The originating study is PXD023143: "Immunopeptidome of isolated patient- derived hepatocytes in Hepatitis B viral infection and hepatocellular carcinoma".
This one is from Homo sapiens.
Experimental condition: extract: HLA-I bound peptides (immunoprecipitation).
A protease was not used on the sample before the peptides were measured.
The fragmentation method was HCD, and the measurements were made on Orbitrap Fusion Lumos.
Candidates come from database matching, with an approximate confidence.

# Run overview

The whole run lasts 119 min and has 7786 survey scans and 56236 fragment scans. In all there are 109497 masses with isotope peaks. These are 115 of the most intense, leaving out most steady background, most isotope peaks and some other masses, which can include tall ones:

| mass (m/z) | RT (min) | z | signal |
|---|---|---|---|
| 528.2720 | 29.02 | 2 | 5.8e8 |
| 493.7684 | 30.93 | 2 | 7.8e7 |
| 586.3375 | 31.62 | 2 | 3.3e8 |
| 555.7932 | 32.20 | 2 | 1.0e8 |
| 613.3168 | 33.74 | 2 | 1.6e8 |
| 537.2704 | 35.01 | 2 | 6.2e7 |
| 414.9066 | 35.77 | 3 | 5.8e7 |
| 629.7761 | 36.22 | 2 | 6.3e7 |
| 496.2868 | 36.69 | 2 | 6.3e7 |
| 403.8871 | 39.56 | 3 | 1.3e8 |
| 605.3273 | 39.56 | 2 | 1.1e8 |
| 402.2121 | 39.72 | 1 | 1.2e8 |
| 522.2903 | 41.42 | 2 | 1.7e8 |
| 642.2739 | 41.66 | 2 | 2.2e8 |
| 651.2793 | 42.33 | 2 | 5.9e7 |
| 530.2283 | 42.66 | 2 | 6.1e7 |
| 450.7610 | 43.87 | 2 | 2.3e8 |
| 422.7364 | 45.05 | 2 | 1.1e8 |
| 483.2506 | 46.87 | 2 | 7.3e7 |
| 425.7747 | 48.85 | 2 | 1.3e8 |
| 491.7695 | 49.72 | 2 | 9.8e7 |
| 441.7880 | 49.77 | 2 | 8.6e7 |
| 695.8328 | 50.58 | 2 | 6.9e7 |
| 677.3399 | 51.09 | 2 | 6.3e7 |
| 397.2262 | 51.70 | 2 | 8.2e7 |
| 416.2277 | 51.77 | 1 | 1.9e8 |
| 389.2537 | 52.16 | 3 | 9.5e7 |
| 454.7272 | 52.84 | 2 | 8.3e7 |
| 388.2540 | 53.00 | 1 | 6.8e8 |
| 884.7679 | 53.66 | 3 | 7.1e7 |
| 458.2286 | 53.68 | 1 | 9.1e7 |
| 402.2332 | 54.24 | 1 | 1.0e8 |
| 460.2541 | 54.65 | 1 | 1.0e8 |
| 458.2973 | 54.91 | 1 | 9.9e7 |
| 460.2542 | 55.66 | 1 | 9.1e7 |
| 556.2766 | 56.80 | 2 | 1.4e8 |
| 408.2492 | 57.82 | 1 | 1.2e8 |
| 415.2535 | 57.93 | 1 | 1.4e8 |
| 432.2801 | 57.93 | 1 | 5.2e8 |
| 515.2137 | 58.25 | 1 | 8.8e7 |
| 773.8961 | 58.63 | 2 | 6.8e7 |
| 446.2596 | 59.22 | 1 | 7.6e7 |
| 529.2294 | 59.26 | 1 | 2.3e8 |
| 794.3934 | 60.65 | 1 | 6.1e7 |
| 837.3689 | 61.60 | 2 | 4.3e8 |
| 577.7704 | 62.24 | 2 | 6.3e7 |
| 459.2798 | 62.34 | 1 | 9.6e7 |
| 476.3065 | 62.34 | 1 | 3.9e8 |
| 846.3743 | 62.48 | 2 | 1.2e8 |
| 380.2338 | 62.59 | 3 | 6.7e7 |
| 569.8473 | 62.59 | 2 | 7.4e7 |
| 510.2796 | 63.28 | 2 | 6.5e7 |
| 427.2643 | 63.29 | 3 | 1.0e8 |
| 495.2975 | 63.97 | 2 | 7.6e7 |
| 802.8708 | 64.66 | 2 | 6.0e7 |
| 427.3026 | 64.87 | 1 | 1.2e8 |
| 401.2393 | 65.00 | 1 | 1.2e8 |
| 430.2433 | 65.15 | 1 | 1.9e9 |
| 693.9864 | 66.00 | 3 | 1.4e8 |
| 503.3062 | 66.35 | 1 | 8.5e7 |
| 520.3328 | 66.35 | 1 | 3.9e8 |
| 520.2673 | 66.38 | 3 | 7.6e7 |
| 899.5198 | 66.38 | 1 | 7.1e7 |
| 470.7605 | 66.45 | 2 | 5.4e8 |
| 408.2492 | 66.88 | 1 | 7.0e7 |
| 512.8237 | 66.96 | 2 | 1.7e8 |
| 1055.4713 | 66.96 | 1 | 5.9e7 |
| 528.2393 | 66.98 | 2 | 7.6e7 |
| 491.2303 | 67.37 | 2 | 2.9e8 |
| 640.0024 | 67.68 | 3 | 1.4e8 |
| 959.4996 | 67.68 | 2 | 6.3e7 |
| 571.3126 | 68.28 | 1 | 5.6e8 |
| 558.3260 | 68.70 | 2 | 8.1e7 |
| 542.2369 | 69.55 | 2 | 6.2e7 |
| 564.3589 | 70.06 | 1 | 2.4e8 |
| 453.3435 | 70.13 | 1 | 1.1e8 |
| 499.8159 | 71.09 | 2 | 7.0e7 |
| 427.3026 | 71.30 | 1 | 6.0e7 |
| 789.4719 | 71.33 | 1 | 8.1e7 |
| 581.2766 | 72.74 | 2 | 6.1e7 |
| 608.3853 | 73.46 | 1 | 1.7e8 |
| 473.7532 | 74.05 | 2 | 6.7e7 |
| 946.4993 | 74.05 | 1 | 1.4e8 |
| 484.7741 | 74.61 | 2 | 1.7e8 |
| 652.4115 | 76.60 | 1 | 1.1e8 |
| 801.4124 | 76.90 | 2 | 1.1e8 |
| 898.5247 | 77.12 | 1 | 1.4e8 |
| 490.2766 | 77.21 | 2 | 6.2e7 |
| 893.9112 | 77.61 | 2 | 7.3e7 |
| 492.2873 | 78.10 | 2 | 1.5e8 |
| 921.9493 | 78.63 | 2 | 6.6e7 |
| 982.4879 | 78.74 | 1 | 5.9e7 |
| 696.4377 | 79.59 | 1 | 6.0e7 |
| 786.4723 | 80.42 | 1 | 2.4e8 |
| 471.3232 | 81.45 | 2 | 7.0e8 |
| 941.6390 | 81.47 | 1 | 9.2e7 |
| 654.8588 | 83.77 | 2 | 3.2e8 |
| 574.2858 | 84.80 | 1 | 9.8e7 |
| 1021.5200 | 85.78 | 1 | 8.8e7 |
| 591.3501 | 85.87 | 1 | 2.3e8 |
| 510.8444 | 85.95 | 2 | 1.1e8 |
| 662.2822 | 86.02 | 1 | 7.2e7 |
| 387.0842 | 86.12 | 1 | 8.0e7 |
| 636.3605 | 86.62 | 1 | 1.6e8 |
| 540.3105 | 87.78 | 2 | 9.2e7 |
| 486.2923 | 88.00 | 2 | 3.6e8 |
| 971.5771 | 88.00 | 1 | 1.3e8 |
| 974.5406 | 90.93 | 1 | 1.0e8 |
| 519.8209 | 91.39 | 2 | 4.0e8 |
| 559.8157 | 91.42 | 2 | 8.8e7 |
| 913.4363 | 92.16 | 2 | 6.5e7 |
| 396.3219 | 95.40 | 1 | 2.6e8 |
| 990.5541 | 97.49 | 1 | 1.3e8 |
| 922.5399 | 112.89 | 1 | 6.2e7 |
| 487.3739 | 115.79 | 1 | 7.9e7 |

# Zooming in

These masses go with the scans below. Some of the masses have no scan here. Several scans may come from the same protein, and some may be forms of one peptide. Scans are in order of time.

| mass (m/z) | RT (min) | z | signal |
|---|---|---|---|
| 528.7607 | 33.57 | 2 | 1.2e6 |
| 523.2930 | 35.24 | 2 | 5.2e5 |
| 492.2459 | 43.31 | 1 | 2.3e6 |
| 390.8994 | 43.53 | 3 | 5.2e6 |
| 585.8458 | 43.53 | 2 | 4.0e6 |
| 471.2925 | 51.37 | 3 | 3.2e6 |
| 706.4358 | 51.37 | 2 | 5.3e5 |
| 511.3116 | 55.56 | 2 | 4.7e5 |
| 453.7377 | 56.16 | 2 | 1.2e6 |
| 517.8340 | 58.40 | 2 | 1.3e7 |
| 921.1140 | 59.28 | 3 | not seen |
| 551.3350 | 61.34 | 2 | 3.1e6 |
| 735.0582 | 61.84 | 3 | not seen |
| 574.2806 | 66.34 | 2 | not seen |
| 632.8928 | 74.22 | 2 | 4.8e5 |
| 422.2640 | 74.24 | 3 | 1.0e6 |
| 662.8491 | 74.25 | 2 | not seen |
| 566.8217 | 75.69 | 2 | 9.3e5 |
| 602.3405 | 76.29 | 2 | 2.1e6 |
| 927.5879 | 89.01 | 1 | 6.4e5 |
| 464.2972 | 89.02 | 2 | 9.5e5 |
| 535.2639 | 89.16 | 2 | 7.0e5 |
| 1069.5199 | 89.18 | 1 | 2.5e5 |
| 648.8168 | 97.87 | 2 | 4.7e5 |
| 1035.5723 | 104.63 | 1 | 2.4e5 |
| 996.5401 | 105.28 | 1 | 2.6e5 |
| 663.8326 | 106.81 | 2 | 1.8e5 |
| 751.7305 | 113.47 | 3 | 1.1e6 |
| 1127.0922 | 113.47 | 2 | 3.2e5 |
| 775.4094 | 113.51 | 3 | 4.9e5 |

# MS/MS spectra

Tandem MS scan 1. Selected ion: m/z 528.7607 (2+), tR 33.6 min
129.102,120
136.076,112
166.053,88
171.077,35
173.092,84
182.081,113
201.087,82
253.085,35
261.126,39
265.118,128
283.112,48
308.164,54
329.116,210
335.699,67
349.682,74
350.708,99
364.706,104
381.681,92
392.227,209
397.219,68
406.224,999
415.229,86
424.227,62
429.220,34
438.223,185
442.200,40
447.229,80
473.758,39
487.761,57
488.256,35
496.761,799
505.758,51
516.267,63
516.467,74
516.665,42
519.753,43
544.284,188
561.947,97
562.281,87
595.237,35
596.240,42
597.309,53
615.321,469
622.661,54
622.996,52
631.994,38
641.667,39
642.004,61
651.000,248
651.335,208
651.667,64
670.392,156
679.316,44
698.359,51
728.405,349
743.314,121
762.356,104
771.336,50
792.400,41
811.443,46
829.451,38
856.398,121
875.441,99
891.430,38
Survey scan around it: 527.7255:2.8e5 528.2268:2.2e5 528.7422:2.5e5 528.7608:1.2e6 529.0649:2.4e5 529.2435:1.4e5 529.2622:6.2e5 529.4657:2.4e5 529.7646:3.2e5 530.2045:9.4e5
Assignment: GRKGTDIM(+15.99)Y, 90%
Assigned peaks: [(182.081, "y1"), (329.116, "y2"), (442.200, "y3"), (615.321, "b6"), (308.164, "b6(2+)"), (728.405, "b7"), (364.706, "b7(2+)"), (875.441, "b8"), (438.223, "b8(2+)"), (265.118, "y2-CH4SO"), (597.309, "b6-H2O"), (811.443, "b8-CH4SO"), (429.220, "b8-H2O(2+)"), (496.761, "p-CH4SO(2+)"), (519.753, "p-H2O(2+)"), (136.076, "Imm-Y")]

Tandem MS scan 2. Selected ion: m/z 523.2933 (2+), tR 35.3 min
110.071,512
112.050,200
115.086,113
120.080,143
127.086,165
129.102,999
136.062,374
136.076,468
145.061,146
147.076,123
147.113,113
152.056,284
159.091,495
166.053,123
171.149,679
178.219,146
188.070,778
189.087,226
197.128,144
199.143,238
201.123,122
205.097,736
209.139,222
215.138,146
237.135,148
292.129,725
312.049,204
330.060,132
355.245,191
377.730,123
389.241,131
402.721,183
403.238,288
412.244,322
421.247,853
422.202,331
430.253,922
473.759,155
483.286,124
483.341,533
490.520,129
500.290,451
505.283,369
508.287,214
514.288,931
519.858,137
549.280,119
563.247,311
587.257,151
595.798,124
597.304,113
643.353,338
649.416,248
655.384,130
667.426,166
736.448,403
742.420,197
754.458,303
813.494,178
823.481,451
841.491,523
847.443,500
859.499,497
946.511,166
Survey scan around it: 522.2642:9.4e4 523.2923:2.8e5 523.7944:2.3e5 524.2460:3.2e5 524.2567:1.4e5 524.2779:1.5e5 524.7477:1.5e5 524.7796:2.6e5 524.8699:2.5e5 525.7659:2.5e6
Assignment: VVRKPSSSW, 99%
Assigned peaks: [(205.097, "y1"), (292.129, "y2"), (563.247, "y5"), (847.443, "y7"), (946.511, "y8"), (473.759, "y8(2+)"), (199.143, "b2"), (355.245, "b3"), (483.341, "b4"), (667.426, "b6"), (754.458, "b7"), (377.730, "b7(2+)"), (841.491, "b8"), (421.247, "b8(2+)"), (649.416, "b6-H2O"), (736.448, "b7-H2O"), (823.481, "b8-H2O"), (412.244, "b8-H2O(2+)"), (171.149, "a2"), (813.494, "a8"), (514.288, "p-H2O(2+)"), (159.091, "Imm-W")]

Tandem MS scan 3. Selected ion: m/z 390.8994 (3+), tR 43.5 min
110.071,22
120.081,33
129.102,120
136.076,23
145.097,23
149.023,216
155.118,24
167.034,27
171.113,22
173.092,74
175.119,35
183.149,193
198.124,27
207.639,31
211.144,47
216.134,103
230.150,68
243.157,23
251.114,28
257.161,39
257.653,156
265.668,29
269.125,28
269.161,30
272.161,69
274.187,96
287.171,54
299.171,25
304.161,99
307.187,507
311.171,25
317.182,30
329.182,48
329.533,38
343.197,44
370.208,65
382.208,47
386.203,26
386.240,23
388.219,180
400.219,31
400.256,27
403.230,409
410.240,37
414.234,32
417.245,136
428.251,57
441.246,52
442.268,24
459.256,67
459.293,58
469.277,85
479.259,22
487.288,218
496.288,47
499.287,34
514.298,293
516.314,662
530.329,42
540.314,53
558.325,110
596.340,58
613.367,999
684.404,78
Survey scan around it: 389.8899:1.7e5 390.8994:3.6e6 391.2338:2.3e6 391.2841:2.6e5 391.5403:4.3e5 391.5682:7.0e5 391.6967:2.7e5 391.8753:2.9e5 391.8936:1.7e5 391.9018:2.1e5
Assignment: SKTAVAPIERV, 99%
Assigned peaks: [(274.187, "y2"), (403.230, "y3"), (516.314, "y4"), (613.367, "y5"), (307.187, "y5(2+)"), (684.404, "y6"), (216.134, "b2"), (317.182, "b3"), (388.219, "b4"), (487.288, "b5"), (558.325, "b6"), (257.161, "y2-NH3"), (386.203, "y3-NH3"), (499.287, "y4-NH3"), (596.340, "y5-NH3"), (198.124, "b2-H2O"), (299.171, "b3-H2O"), (370.208, "b4-H2O"), (469.277, "b5-H2O"), (540.314, "b6-H2O"), (459.293, "a5"), (530.329, "a6"), (145.097, "int(TA-CO)"), (171.113, "int(AV)"), (173.092, "int(TA)"), (183.149, "int(PI-CO)"), (211.144, "int(PI)"), (230.150, "int(KT)"), (272.161, "int(TAV)"), (343.197, "int(TAVA)"), (400.256, "int(KTAV)"), (496.288, "int(PIER)")]

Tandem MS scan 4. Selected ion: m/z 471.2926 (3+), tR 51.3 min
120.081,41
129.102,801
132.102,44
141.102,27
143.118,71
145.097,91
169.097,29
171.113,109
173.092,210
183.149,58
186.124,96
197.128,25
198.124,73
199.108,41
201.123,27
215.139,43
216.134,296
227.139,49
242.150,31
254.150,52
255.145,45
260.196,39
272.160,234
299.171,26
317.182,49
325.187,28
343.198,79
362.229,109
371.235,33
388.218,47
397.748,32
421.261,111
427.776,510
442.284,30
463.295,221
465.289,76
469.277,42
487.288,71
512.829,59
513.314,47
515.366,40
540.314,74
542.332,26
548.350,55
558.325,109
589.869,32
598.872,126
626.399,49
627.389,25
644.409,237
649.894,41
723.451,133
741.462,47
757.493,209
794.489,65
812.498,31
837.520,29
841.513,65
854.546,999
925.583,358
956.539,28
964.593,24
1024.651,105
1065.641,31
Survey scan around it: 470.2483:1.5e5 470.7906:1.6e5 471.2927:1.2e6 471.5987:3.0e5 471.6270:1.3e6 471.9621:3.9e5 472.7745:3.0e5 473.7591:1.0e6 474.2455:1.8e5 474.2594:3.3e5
Relative to scan 3, this peptide measures about 241.18 Da heavier. Recurring here: that scan's b2, b3, b4, b5 and b6. Moved by the same mass, divided by the ion's charge: scan 3's y2 to 515.366 (y4 here), y3 to 644.409 (y5 here), y4 to 757.493 (y6 here), y5 to 854.546 (y7 here), y5(2+) to 427.776 (y7(2+) here).
Assignment: SKTAVAPIERVKL, 99%
Assigned peaks: [(132.102, "y1"), (260.196, "y2"), (515.366, "y4"), (644.409, "y5"), (757.493, "y6"), (854.546, "y7"), (427.776, "y7(2+)"), (925.583, "y8"), (463.295, "y8(2+)"), (1024.651, "y9"), (512.829, "y9(2+)"), (548.350, "y10(2+)"), (598.872, "y11(2+)"), (442.284, "y12(3+)"), (216.134, "b2"), (317.182, "b3"), (388.218, "b4"), (487.288, "b5"), (558.325, "b6"), (626.399, "y5-H2O"), (627.389, "y5-NH3"), (837.520, "y7-NH3"), (589.869, "y11-H2O(2+)"), (198.124, "b2-H2O"), (199.108, "b2-NH3"), (299.171, "b3-H2O"), (469.277, "b5-H2O"), (540.314, "b6-H2O"), (465.289, "p-H2O(3+)"), (141.102, "int(AP-CO)"), (143.118, "int(AV-CO)"), (145.097, "int(TA-CO)"), (169.097, "int(AP)"), (171.113, "int(AV)"), (173.092, "int(TA)"), (242.150, "int(AVA)"), (254.150, "int(TAV-H2O)"), (272.160, "int(TAV)"), (343.198, "int(TAVA)"), (513.314, "int(ERVK)"), (723.451, "int(PIERVK)")]

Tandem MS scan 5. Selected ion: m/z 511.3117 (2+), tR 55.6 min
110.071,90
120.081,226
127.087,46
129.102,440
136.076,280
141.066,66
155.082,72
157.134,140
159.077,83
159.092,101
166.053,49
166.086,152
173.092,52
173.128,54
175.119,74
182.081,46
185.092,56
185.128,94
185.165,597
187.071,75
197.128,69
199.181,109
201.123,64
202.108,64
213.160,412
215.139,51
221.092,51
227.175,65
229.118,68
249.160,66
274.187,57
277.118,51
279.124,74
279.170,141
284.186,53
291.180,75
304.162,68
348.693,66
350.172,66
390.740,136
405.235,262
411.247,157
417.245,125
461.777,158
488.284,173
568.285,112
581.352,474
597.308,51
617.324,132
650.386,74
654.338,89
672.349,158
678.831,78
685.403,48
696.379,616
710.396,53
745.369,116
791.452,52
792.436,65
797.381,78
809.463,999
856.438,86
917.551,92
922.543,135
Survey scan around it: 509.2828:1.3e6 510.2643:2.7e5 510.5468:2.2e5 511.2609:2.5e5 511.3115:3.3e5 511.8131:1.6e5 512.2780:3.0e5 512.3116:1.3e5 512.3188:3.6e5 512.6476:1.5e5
Assignment: VLLDGIHRV, 99%
Assigned peaks: [(274.187, "y2"), (411.247, "y3"), (581.352, "y5"), (291.180, "y5(2+)"), (696.379, "y6"), (348.693, "y6(2+)"), (809.463, "y7"), (405.235, "y7(2+)"), (922.543, "y8"), (461.777, "y8(2+)"), (213.160, "b2"), (791.452, "y7-H2O"), (792.436, "y7-NH3"), (185.165, "a2"), (199.181, "int(LL-CO)"), (201.123, "int(LD-CO)"), (227.175, "int(LL)"), (229.118, "int(LD)"), (110.071, "Imm-H")]

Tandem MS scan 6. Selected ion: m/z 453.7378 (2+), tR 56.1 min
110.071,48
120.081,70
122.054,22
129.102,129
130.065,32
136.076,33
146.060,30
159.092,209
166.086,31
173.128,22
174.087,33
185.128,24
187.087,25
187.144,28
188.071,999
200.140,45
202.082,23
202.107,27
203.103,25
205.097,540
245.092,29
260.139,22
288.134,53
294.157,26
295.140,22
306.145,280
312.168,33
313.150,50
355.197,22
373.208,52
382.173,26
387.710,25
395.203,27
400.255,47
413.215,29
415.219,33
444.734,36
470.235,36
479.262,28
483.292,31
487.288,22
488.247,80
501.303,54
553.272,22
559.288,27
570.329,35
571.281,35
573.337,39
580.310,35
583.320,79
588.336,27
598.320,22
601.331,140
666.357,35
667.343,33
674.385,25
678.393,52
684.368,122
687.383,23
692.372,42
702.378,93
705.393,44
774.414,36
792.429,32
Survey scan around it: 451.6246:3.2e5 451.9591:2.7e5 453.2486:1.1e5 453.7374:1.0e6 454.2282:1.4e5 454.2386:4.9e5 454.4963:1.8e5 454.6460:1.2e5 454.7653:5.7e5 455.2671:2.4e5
Assignment: NSKSALTW, 99%
Assigned peaks: [(205.097, "y1"), (306.145, "y2"), (705.393, "y6"), (792.429, "y7"), (202.082, "b2"), (488.247, "b5"), (601.331, "b6"), (702.378, "b7"), (187.087, "y1-H2O"), (288.134, "y2-H2O"), (559.288, "y5-H2O"), (687.383, "y6-H2O"), (774.414, "y7-H2O"), (387.710, "y7-H2O(2+)"), (312.168, "b3-H2O"), (313.150, "b3-NH3"), (470.235, "b5-H2O"), (583.320, "b6-H2O"), (684.368, "b7-H2O"), (174.087, "a2"), (573.337, "a6"), (674.385, "a7"), (444.734, "p-H2O(2+)"), (185.128, "int(AL)"), (373.208, "int(SALT)"), (400.255, "int(KSAL)"), (159.092, "Imm-W")]

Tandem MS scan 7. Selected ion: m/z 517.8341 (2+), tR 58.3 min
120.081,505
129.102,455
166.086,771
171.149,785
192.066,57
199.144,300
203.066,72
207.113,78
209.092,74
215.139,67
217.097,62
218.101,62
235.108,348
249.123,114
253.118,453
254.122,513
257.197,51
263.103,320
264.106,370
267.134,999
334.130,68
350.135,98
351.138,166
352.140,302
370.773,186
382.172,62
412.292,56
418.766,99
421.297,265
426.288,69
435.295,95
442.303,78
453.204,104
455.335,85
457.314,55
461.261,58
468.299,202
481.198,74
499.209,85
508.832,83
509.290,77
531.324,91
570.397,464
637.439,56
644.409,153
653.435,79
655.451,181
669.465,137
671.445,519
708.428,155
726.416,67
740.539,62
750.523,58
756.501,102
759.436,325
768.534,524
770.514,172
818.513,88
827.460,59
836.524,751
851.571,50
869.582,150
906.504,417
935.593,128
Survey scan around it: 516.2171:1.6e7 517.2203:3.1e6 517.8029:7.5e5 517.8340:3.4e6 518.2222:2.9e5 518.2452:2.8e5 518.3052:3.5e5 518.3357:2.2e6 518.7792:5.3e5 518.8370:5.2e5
Assignment: VVKKSLITF, 99%
Assigned peaks: [(166.086, "y1"), (267.134, "y2"), (708.428, "y6"), (836.524, "y7"), (418.766, "y7(2+)"), (935.593, "y8"), (468.299, "y8(2+)"), (199.144, "b2"), (455.335, "b4"), (655.451, "b6"), (768.534, "b7"), (869.582, "b8"), (435.295, "b8(2+)"), (249.123, "y2-H2O"), (818.513, "y7-H2O"), (637.439, "b6-H2O"), (750.523, "b7-H2O"), (851.571, "b8-H2O"), (426.288, "b8-H2O(2+)"), (171.149, "a2"), (740.539, "a7"), (508.832, "p-H2O(2+)"), (215.139, "int(IT)"), (257.197, "int(KK)"), (442.303, "int(KSLI)"), (457.314, "int(KKSL)"), (120.081, "Imm-F")]

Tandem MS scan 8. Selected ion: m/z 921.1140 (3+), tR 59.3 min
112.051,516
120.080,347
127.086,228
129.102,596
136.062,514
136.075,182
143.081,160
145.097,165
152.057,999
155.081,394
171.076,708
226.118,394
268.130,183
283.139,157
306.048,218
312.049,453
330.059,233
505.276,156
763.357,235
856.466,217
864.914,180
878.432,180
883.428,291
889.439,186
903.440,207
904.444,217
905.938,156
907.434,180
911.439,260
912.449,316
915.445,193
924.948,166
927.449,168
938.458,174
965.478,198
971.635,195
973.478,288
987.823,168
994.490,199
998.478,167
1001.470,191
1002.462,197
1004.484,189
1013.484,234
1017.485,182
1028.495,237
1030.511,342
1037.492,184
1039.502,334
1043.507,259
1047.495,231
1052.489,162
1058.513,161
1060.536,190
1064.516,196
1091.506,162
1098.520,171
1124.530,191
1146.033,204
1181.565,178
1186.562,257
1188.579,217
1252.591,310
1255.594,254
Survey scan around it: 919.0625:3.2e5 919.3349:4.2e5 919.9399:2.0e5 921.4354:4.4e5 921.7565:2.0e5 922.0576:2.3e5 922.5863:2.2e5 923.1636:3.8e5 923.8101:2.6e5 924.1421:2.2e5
Assignment: no peptide assigned

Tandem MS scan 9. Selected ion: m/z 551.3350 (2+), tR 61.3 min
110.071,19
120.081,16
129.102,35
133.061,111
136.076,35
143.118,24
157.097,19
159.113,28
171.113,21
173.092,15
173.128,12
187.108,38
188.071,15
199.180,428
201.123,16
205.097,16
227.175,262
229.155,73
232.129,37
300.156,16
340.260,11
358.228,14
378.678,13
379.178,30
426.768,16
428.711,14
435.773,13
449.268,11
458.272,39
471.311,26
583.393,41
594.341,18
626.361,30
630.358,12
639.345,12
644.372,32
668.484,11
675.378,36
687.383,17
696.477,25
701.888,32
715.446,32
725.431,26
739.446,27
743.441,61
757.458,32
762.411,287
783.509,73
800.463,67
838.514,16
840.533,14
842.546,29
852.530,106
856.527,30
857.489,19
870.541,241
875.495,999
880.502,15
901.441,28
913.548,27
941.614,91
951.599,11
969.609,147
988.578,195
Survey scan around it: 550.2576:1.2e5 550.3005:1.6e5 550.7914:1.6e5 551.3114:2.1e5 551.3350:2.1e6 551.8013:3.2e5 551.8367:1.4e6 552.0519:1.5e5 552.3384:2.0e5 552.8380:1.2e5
Assignment: ILISRISSVGG, 99%
Assigned peaks: [(133.061, "y2"), (232.129, "y3"), (675.378, "y7"), (762.411, "y8"), (875.495, "y9"), (988.578, "y10"), (227.175, "b2"), (340.260, "b3"), (583.393, "b5"), (696.477, "b6"), (783.509, "b7"), (870.541, "b8"), (435.773, "b8(2+)"), (969.609, "b9"), (857.489, "y9-H2O"), (852.530, "b8-H2O"), (426.768, "b8-H2O(2+)"), (951.599, "b9-H2O"), (199.180, "a2"), (668.484, "a6"), (842.546, "a8"), (941.614, "a9"), (129.102, "int(VG-CO)"), (157.097, "int(VG)"), (159.113, "int(SV-CO)"), (173.128, "int(IS-CO)"), (187.108, "int(SV)"), (201.123, "int(IS)")]

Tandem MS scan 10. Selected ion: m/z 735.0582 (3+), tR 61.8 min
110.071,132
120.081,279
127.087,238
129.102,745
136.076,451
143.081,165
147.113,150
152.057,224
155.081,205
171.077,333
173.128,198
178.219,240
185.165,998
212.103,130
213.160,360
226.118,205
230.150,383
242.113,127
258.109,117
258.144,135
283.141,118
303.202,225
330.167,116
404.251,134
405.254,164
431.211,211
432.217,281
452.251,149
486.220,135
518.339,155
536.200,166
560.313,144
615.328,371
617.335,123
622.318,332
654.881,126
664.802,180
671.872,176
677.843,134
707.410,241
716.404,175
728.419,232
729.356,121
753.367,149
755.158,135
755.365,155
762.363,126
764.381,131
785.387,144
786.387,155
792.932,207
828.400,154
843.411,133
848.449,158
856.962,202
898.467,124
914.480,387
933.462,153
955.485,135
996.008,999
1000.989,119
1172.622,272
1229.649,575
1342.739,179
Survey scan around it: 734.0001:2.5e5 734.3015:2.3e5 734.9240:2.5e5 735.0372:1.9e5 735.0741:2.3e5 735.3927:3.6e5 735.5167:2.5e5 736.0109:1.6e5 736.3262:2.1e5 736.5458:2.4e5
Assignment: LVYDQELLGPSDKSQAALQK, 99%
Assigned peaks: [(147.113, "y1"), (230.150, "y4(2+)"), (1172.622, "y11"), (1229.649, "y12"), (615.328, "y12(2+)"), (1342.739, "y13"), (671.872, "y13(2+)"), (728.419, "y14(2+)"), (792.932, "y15(2+)"), (856.962, "y16(2+)"), (914.480, "y17(2+)"), (996.008, "y18(2+)"), (213.160, "b2"), (129.102, "y1-H2O"), (258.144, "y2-NH3"), (848.449, "y16-NH3(2+)"), (764.381, "b14-H2O(2+)"), (185.165, "a2"), (127.087, "int(GP-CO)"), (143.081, "int(AA)"), (155.081, "int(GP)"), (242.113, "int(GPS)"), (258.109, "int(QE)"), (486.220, "int(DQEL)"), (536.200, "int(YDQE)"), (136.076, "Imm-Y")]

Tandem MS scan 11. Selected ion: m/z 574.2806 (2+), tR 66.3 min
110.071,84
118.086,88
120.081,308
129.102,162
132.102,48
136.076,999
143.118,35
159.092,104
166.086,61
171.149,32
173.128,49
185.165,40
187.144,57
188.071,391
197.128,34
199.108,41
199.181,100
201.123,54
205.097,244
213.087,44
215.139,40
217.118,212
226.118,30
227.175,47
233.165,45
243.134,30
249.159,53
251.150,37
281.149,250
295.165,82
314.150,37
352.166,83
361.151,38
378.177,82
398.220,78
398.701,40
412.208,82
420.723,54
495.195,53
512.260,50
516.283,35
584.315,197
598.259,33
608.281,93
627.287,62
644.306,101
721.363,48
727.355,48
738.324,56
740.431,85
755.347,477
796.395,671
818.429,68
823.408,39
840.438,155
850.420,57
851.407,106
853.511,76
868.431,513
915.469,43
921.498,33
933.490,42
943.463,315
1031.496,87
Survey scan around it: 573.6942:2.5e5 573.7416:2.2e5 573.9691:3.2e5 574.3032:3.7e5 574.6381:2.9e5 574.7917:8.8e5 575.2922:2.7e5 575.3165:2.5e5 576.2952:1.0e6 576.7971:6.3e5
Assignment: VVRDNPDFW, 85%
Assigned peaks: [(205.097, "y1"), (352.166, "y2"), (584.315, "b5"), (796.395, "b7"), (398.701, "b7(2+)"), (943.463, "b8"), (171.149, "a2"), (915.469, "a8"), (120.081, "Imm-F"), (159.092, "Imm-W")]

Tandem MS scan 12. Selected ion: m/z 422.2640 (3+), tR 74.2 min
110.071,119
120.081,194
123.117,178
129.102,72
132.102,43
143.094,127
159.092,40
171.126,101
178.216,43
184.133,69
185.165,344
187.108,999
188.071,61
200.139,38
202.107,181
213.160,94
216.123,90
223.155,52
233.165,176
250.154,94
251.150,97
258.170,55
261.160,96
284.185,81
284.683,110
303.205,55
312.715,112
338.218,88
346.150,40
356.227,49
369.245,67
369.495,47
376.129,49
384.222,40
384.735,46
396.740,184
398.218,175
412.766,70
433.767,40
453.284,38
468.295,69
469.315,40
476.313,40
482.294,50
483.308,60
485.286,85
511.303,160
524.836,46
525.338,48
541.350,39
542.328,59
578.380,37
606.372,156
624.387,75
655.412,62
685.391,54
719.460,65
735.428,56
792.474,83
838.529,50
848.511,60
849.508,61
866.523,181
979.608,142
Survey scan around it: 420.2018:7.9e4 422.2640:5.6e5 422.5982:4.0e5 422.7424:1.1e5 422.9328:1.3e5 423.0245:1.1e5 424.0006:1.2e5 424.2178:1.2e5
Assignment: VLFLHIKNLPA, 99%
Assigned peaks: [(187.108, "y2"), (542.328, "y5"), (655.412, "y6"), (792.474, "y7"), (396.740, "y7(2+)"), (453.284, "y8(2+)"), (213.160, "b2"), (185.165, "a2"), (356.227, "int(IKN)"), (398.218, "int(FLH)"), (469.315, "int(IKNL)"), (511.303, "int(LFLH)"), (110.071, "Imm-H"), (120.081, "Imm-F")]

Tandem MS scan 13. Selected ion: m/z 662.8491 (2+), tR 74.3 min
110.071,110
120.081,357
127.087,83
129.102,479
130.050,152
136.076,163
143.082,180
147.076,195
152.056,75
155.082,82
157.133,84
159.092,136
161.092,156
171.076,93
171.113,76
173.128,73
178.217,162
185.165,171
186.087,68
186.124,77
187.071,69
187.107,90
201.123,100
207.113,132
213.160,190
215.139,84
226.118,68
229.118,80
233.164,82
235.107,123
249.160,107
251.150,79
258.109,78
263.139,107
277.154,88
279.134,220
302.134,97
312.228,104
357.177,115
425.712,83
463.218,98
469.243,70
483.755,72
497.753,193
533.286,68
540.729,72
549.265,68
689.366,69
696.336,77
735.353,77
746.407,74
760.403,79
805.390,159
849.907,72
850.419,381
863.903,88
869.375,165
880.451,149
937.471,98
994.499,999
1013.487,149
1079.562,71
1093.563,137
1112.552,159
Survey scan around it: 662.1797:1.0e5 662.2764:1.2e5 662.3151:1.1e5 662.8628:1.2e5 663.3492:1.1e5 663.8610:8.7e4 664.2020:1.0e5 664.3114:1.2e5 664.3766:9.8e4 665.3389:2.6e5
Assignment: SFAKDFLAGGVAAA, 99%
Assigned peaks: [(161.092, "y2"), (235.107, "b2"), (549.265, "b5"), (696.336, "b6"), (880.451, "b8"), (937.471, "b9"), (469.243, "b9(2+)"), (994.499, "b10"), (497.753, "b10(2+)"), (1093.563, "b11"), (143.082, "y2-H2O"), (207.113, "a2"), (186.087, "int(AGG)"), (120.081, "Imm-F")]

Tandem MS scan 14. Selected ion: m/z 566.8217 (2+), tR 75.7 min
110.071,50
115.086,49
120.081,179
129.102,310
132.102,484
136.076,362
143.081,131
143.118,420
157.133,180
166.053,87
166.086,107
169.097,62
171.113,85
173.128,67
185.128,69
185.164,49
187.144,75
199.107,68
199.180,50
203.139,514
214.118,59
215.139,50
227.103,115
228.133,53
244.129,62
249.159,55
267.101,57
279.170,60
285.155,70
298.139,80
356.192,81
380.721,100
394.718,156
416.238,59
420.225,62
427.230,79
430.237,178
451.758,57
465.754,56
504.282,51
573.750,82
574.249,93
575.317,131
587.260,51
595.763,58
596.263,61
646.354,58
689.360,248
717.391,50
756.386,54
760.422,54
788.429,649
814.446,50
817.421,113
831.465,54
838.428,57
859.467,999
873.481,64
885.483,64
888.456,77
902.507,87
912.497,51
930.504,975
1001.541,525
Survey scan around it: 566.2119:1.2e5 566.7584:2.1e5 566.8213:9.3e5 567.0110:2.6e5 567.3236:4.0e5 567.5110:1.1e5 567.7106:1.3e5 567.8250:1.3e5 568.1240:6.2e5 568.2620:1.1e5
Assignment: KDFLAGGVAAAI, 99%
Assigned peaks: [(132.102, "y1"), (203.139, "y2"), (244.129, "b2"), (504.282, "b4"), (575.317, "b5"), (689.360, "b7"), (788.429, "b8"), (394.718, "b8(2+)"), (859.467, "b9"), (430.237, "b9(2+)"), (930.504, "b10"), (465.754, "b10(2+)"), (1001.541, "b11"), (185.128, "y2-H2O"), (227.103, "b2-NH3"), (912.497, "b10-H2O"), (902.507, "a10"), (115.086, "int(AA-CO)"), (143.081, "int(AA)"), (143.118, "int(VA-CO)"), (171.113, "int(VA)"), (214.118, "int(GGV)"), (228.133, "int(GVA)"), (285.155, "int(AGGV)"), (120.081, "Imm-F")]

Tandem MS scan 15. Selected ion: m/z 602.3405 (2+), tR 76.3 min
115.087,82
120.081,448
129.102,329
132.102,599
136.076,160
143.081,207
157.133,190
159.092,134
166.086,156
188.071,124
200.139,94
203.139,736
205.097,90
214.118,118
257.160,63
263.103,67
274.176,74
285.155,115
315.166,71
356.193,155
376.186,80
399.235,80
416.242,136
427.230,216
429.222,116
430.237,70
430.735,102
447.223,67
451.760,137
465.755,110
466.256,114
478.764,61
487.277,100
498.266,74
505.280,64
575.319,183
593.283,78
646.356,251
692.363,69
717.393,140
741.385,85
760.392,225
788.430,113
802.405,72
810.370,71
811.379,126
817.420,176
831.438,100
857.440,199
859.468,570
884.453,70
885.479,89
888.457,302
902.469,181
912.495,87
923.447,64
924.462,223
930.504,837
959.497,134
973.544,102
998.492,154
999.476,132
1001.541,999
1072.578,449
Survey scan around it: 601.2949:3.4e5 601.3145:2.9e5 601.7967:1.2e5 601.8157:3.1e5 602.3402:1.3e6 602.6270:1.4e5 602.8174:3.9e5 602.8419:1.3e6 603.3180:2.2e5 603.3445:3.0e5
Relative to scan 14, this peptide measures about 71.04 Da heavier. The peaks in common include that scan's y1 and y2. Moved by the same mass: scan 14's b2 to 315.166 (b3 here), b4 to 575.319 (b5 here), b5 to 646.356 (b6 here), b7 to 760.392 (b8 here), b8 to 859.468 (b9 here).
Assignment: AKDFLAGGVAAAI, 99%
Assigned peaks: [(132.102, "y1"), (203.139, "y2"), (274.176, "y3"), (200.139, "b2"), (315.166, "b3"), (575.319, "b5"), (646.356, "b6"), (760.392, "b8"), (859.468, "b9"), (430.237, "b9(2+)"), (930.504, "b10"), (465.755, "b10(2+)"), (1001.541, "b11"), (1072.578, "b12"), (912.495, "b10-H2O"), (973.544, "a11"), (115.087, "int(AA-CO)"), (143.081, "int(AA)"), (214.118, "int(GGV)"), (263.103, "int(DF)"), (285.155, "int(AGGV)"), (376.186, "int(DFL)"), (447.223, "int(DFLA)"), (120.081, "Imm-F"), (466.256, "b10(2+) iso1")]

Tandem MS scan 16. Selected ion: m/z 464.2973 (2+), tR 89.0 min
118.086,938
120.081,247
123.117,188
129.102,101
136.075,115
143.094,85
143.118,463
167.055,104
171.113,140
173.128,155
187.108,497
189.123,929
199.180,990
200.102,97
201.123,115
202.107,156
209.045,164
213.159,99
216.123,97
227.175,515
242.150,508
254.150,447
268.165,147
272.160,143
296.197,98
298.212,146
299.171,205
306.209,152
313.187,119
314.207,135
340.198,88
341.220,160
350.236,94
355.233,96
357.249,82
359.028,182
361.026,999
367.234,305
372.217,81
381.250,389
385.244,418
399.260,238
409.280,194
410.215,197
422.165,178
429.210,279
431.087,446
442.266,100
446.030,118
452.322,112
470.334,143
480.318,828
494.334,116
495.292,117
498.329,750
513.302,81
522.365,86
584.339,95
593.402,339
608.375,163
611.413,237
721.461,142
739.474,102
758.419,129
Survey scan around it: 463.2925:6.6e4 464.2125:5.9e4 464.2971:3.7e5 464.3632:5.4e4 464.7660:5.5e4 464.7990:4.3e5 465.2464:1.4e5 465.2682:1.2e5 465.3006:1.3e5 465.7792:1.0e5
Assignment: LLATVLQAV, 98%
Assigned peaks: [(118.086, "y1"), (189.123, "y2"), (227.175, "b2"), (298.212, "b3"), (399.260, "b4"), (498.329, "b5"), (611.413, "b6"), (739.474, "b7"), (171.113, "y2-H2O"), (299.171, "y3-H2O"), (381.250, "b4-H2O"), (480.318, "b5-H2O"), (593.402, "b6-H2O"), (721.461, "b7-H2O"), (199.180, "a2"), (470.334, "a5"), (254.150, "int(ATV-H2O)"), (272.160, "int(ATV)"), (296.197, "int(TVL-H2O)"), (313.187, "int(LQA)"), (314.207, "int(TVL)"), (341.220, "int(VLQ)"), (385.244, "int(LATV)"), (442.266, "int(TVLQ)")]

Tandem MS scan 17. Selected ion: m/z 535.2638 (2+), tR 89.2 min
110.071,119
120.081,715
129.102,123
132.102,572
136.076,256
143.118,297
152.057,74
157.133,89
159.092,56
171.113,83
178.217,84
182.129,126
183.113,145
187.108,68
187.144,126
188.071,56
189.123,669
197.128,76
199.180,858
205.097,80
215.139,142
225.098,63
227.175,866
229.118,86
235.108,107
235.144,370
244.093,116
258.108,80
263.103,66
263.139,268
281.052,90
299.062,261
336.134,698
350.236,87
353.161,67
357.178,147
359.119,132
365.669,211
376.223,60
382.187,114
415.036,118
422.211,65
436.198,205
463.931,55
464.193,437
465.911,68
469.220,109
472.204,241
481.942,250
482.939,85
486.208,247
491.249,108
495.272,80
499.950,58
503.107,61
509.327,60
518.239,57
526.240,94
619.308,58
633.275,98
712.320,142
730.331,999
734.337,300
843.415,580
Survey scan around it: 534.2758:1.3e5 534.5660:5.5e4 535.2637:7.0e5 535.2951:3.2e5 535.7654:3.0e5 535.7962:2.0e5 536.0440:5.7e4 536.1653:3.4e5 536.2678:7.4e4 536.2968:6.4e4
Assignment: YVLDQDFGL, 99%
Assigned peaks: [(132.102, "y1"), (189.123, "y2"), (263.139, "b2"), (376.223, "b3"), (491.249, "b4"), (619.308, "b5"), (734.337, "b6"), (171.113, "y2-H2O"), (235.144, "a2"), (357.178, "int(LDQ)"), (359.119, "int(DQD)"), (472.204, "int(LDQD)"), (120.081, "Imm-F"), (136.076, "Imm-Y")]

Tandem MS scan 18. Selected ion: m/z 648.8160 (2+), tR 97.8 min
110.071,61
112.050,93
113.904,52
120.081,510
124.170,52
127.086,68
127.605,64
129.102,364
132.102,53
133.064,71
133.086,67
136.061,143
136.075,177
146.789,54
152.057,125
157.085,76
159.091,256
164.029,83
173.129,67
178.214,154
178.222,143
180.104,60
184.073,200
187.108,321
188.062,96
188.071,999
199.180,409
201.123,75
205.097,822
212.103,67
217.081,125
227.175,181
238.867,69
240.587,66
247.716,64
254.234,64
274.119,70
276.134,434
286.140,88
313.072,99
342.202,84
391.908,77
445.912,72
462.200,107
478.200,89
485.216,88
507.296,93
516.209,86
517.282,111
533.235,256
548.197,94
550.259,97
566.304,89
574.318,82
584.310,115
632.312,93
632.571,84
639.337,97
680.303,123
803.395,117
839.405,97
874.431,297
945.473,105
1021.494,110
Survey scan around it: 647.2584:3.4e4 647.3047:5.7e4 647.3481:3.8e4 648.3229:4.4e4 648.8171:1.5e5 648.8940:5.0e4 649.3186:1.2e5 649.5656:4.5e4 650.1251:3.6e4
Assignment: ILDPYSNAFAW, 95%
Assigned peaks: [(205.097, "y1"), (276.134, "y2"), (227.175, "b2"), (342.202, "b3"), (803.395, "b7"), (874.431, "b8"), (1021.494, "b9"), (584.310, "b5-H2O"), (199.180, "a2"), (462.200, "int(PYSN)"), (533.235, "int(PYSNA)"), (680.303, "int(PYSNAF)"), (120.081, "Imm-F"), (136.075, "Imm-Y"), (159.091, "Imm-W")]

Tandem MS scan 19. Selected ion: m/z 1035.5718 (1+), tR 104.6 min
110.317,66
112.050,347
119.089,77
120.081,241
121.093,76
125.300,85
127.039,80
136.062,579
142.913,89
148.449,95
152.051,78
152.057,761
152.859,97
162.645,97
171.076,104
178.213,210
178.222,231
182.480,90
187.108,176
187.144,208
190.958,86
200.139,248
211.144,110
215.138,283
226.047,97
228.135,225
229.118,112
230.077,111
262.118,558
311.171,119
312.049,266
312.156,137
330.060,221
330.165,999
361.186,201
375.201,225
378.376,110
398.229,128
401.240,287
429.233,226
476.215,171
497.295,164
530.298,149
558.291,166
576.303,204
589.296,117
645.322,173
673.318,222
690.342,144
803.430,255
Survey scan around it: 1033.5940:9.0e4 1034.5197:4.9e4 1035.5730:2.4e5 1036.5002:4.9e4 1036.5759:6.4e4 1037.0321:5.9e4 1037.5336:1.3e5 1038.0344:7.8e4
Assignment: TLDVFNITI, 99%
Assigned peaks: [(215.138, "b2"), (330.165, "b3"), (429.233, "b4"), (576.303, "b5"), (690.342, "b6"), (803.430, "b7"), (558.291, "b5-H2O"), (673.318, "b6-NH3"), (187.144, "a2"), (401.240, "a4"), (361.186, "int(VFN)"), (375.201, "int(FNI)"), (476.215, "int(DVFN)"), (120.081, "Imm-F")]

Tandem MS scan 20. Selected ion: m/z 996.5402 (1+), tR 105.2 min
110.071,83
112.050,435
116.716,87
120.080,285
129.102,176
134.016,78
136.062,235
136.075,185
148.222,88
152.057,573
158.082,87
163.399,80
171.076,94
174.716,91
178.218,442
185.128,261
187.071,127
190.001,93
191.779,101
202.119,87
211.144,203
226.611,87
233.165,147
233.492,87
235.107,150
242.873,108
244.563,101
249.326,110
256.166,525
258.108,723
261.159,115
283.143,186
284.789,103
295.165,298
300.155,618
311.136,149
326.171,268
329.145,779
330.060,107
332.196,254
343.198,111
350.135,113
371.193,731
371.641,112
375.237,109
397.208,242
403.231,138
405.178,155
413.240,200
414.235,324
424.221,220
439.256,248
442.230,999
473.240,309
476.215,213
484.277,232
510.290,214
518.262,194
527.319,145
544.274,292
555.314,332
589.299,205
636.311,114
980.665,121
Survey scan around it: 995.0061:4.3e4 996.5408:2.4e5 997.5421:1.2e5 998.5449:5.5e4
Assignment: ALDAALFYL, 99%
Assigned peaks: [(295.165, "y2"), (185.128, "b2"), (300.155, "b3"), (371.193, "b4"), (442.230, "b5"), (555.314, "b6"), (424.221, "b5-H2O"), (343.198, "a4"), (414.235, "a5"), (527.319, "a6"), (256.166, "int(AAL)"), (258.108, "int(DAA)"), (332.196, "int(ALF)"), (403.231, "int(AALF)"), (120.080, "Imm-F"), (136.075, "Imm-Y")]

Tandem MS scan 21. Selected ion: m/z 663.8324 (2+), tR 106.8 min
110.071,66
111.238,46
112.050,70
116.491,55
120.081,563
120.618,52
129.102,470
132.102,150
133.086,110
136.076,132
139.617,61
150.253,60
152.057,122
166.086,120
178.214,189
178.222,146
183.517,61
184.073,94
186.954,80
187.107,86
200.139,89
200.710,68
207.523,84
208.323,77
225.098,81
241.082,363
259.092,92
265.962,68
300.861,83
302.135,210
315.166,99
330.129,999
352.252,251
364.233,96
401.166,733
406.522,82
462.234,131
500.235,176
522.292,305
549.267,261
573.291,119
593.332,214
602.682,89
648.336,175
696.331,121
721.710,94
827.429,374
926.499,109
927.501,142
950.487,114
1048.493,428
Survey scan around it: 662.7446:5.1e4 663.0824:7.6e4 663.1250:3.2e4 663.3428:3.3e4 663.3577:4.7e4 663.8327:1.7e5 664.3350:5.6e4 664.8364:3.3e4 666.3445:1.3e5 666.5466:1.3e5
Assignment: (+42.01)-TDAAVSFAKDFL, 99%
Assigned peaks: [(132.102, "y1"), (522.292, "y4"), (593.332, "y5"), (827.429, "y7"), (926.499, "y8"), (259.092, "b2"), (330.129, "b3"), (401.166, "b4"), (500.235, "b5"), (1048.493, "b10"), (241.082, "b2-H2O"), (302.135, "a3"), (187.107, "int(VS)"), (200.139, "int(AK)"), (315.166, "int(AKD)"), (462.234, "int(FAKD)"), (120.081, "Imm-F")]

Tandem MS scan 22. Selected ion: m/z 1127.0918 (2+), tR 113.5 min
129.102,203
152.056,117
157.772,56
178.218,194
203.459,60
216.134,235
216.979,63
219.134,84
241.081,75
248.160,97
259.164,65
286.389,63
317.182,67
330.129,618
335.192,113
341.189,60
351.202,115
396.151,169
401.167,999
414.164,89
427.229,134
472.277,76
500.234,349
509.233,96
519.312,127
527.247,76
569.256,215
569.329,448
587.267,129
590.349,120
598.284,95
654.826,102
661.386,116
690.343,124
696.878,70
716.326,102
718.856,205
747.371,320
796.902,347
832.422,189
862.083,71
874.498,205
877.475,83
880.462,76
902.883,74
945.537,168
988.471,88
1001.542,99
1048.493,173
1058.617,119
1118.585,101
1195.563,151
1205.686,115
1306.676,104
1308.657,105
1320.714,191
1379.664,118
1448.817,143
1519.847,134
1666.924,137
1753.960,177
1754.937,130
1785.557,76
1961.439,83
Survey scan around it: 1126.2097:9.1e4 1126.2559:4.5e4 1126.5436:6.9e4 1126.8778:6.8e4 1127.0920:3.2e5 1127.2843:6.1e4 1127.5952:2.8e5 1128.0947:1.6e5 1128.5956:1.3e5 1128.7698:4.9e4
Against scan 21, this peptide measures about 926.52 Da heavier. Recurring here: scan 21's b3, b4, b5 and b10. Shifted by that mass: scan 21's y1 to 1058.617 (y12 here), y4 to 1448.817 (y15 here), y5 to 1519.847 (y16 here), y7 to 1753.960 (y18 here).
Assignment: (+42.01)-TDAAVSFAKDFLAGGVAAAISKT, 99%
Assigned peaks: [(248.160, "y2"), (335.192, "y3"), (519.312, "y5"), (590.349, "y6"), (661.386, "y7"), (874.498, "y10"), (945.537, "y11"), (1058.617, "y12"), (1205.686, "y13"), (1320.714, "y14"), (1448.817, "y15"), (1519.847, "y16"), (1666.924, "y17"), (1753.960, "y18"), (877.475, "y18(2+)"), (330.129, "b3"), (401.167, "b4"), (500.234, "b5"), (587.267, "b6"), (1048.493, "b10"), (1195.563, "b11"), (598.284, "b11(2+)"), (1308.657, "b12"), (654.826, "b12(2+)"), (690.343, "b13(2+)"), (718.856, "b14(2+)"), (747.371, "b15(2+)"), (796.902, "b16(2+)"), (832.422, "b17(2+)"), (317.182, "y3-H2O"), (241.081, "b2-H2O"), (569.256, "b6-H2O"), (716.326, "b7-H2O"), (1118.585, "p-NH3(2+)"), (216.134, "int(SK)")]

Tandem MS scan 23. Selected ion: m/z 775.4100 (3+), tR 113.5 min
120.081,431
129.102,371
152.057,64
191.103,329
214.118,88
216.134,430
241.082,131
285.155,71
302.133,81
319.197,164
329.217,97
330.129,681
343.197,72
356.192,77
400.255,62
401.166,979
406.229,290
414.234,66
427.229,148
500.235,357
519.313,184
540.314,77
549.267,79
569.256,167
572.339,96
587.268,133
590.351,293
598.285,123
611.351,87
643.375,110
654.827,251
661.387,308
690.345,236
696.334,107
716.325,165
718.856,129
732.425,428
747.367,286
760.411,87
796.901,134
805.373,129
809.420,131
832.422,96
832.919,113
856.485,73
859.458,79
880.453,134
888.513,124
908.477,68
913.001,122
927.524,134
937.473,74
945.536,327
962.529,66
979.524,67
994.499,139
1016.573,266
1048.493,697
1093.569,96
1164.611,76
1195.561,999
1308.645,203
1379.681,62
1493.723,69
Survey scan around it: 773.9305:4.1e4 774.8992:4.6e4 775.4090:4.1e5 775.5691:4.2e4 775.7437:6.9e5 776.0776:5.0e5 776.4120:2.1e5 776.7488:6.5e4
Relative to scan 22, the neutral mass is about 71.04 Da heavier. Shared peaks include scan 22's b11(2+), b12, b12(2+), b13(2+), b14(2+), b15(2+), b16(2+) and b17(2+). Shifted by that mass: scan 22's y2 to 319.197 (y3 here), y3 to 406.229 (y4 here), y5 to 590.351 (y6 here), y6 to 661.387 (y7 here), y7 to 732.425 (y8 here).
Assignment: (+42.01)-TDAAVSFAKDFLAGGVAAAISKTA, 99%
Assigned peaks: [(191.103, "y2"), (319.197, "y3"), (406.229, "y4"), (519.313, "y5"), (590.351, "y6"), (661.387, "y7"), (732.425, "y8"), (888.513, "y10"), (945.536, "y11"), (1016.573, "y12"), (913.001, "y19(2+)"), (962.529, "y20(2+)"), (330.129, "b3"), (401.166, "b4"), (500.235, "b5"), (587.268, "b6"), (805.373, "b8"), (1048.493, "b10"), (1195.561, "b11"), (598.285, "b11(2+)"), (1308.645, "b12"), (654.827, "b12(2+)"), (1379.681, "b13"), (690.345, "b13(2+)"), (718.856, "b14(2+)"), (1493.723, "b15"), (747.367, "b15(2+)"), (796.901, "b16(2+)"), (832.422, "b17(2+)"), (572.339, "y6-H2O"), (643.375, "y7-H2O"), (927.524, "y11-H2O"), (241.082, "b2-H2O"), (569.256, "b6-H2O"), (716.325, "b7-H2O"), (302.133, "a3"), (214.118, "int(GGV)"), (216.134, "int(SK)"), (285.155, "int(AGGV)"), (329.217, "int(ISK)"), (343.197, "int(AAIS)"), (400.255, "int(AISK)"), (120.081, "Imm-F"), (832.919, "b17(2+) iso1")]

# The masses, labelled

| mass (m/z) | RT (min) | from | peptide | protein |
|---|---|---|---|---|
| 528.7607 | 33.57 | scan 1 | GRKGTDIM(+15.99)Y | SLC25A5 |
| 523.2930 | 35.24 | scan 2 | VVRKPSSSW | GSDMD |
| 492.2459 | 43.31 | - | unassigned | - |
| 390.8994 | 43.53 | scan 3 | SKTAVAPIERV | SLC25A5 (or a close relative) |
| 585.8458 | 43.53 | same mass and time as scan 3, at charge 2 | SKTAVAPIERV | SLC25A5 (or a close relative) |
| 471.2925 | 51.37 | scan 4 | SKTAVAPIERVKL | SLC25A5 (or a close relative) |
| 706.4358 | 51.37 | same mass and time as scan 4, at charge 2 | SKTAVAPIERVKL | SLC25A5 (or a close relative) |
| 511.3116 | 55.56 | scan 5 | VLLDGIHRV | VWA8 |
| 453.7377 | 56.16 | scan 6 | NSKSALTW | MRC1 |
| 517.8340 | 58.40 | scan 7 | VVKKSLITF | PARVB |
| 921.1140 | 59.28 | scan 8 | unassigned | - |
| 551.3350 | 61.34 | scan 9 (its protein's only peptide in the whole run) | ILISRISSVGG | CFHR1 (or a close relative) (rests on one peptide) |
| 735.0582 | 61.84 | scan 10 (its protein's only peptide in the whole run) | LVYDQELLGPSDKSQAALQK | MICOS13 (rests on one peptide) |
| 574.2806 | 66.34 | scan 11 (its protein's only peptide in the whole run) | VVRDNPDFW | YIPF4 (rests on one peptide) |
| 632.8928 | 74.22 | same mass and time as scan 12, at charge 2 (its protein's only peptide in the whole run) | VLFLHIKNLPA | FCN1 (rests on one peptide) |
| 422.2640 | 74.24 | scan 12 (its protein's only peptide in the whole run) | VLFLHIKNLPA | FCN1 (rests on one peptide) |
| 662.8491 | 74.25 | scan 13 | SFAKDFLAGGVAAA | SLC25A5 |
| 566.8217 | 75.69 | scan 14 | KDFLAGGVAAAI | SLC25A5 |
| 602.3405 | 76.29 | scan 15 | AKDFLAGGVAAAI | SLC25A5 |
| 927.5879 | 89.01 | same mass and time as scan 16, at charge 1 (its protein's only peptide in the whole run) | LLATVLQAV | SELENOF (rests on one peptide) |
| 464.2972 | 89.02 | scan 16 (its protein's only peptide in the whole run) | LLATVLQAV | SELENOF (rests on one peptide) |
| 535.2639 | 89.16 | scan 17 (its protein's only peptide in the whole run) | YVLDQDFGL | ZSCAN30 (rests on one peptide) |
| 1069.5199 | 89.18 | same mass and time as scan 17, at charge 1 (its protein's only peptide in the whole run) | YVLDQDFGL | ZSCAN30 (rests on one peptide) |
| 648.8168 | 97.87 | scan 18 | ILDPYSNAFAW | MRC1 |
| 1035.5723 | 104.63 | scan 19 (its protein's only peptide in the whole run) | TLDVFNITI | VPS13A (rests on one peptide) |
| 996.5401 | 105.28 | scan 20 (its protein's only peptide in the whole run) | ALDAALFYL | DMXL2 (rests on one peptide) |
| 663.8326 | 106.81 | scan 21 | (+42.01)-TDAAVSFAKDFL | SLC25A5 |
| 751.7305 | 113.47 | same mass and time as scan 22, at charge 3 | (+42.01)-TDAAVSFAKDFLAGGVAAAISKT | SLC25A5 |
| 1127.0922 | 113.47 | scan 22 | (+42.01)-TDAAVSFAKDFLAGGVAAAISKT | SLC25A5 |
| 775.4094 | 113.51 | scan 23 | (+42.01)-TDAAVSFAKDFLAGGVAAAISKTA | SLC25A5 |

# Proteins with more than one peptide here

- Scans 1, 3, 4, 13, 14, 15, 21, 22 and 23: 9 peptides of ADP/ATP translocase 2 (SLC25A5, P05141). These scans cover residues 2-34 and 243-251 of its 298 residues. 2 of the peptides could also come from a close relative.
- Scans 6 and 18: 2 peptides of Macrophage mannose receptor 1 (MRC1, P22897). These scans cover residues 233-240 and 1133-1143 of its 1456 residues.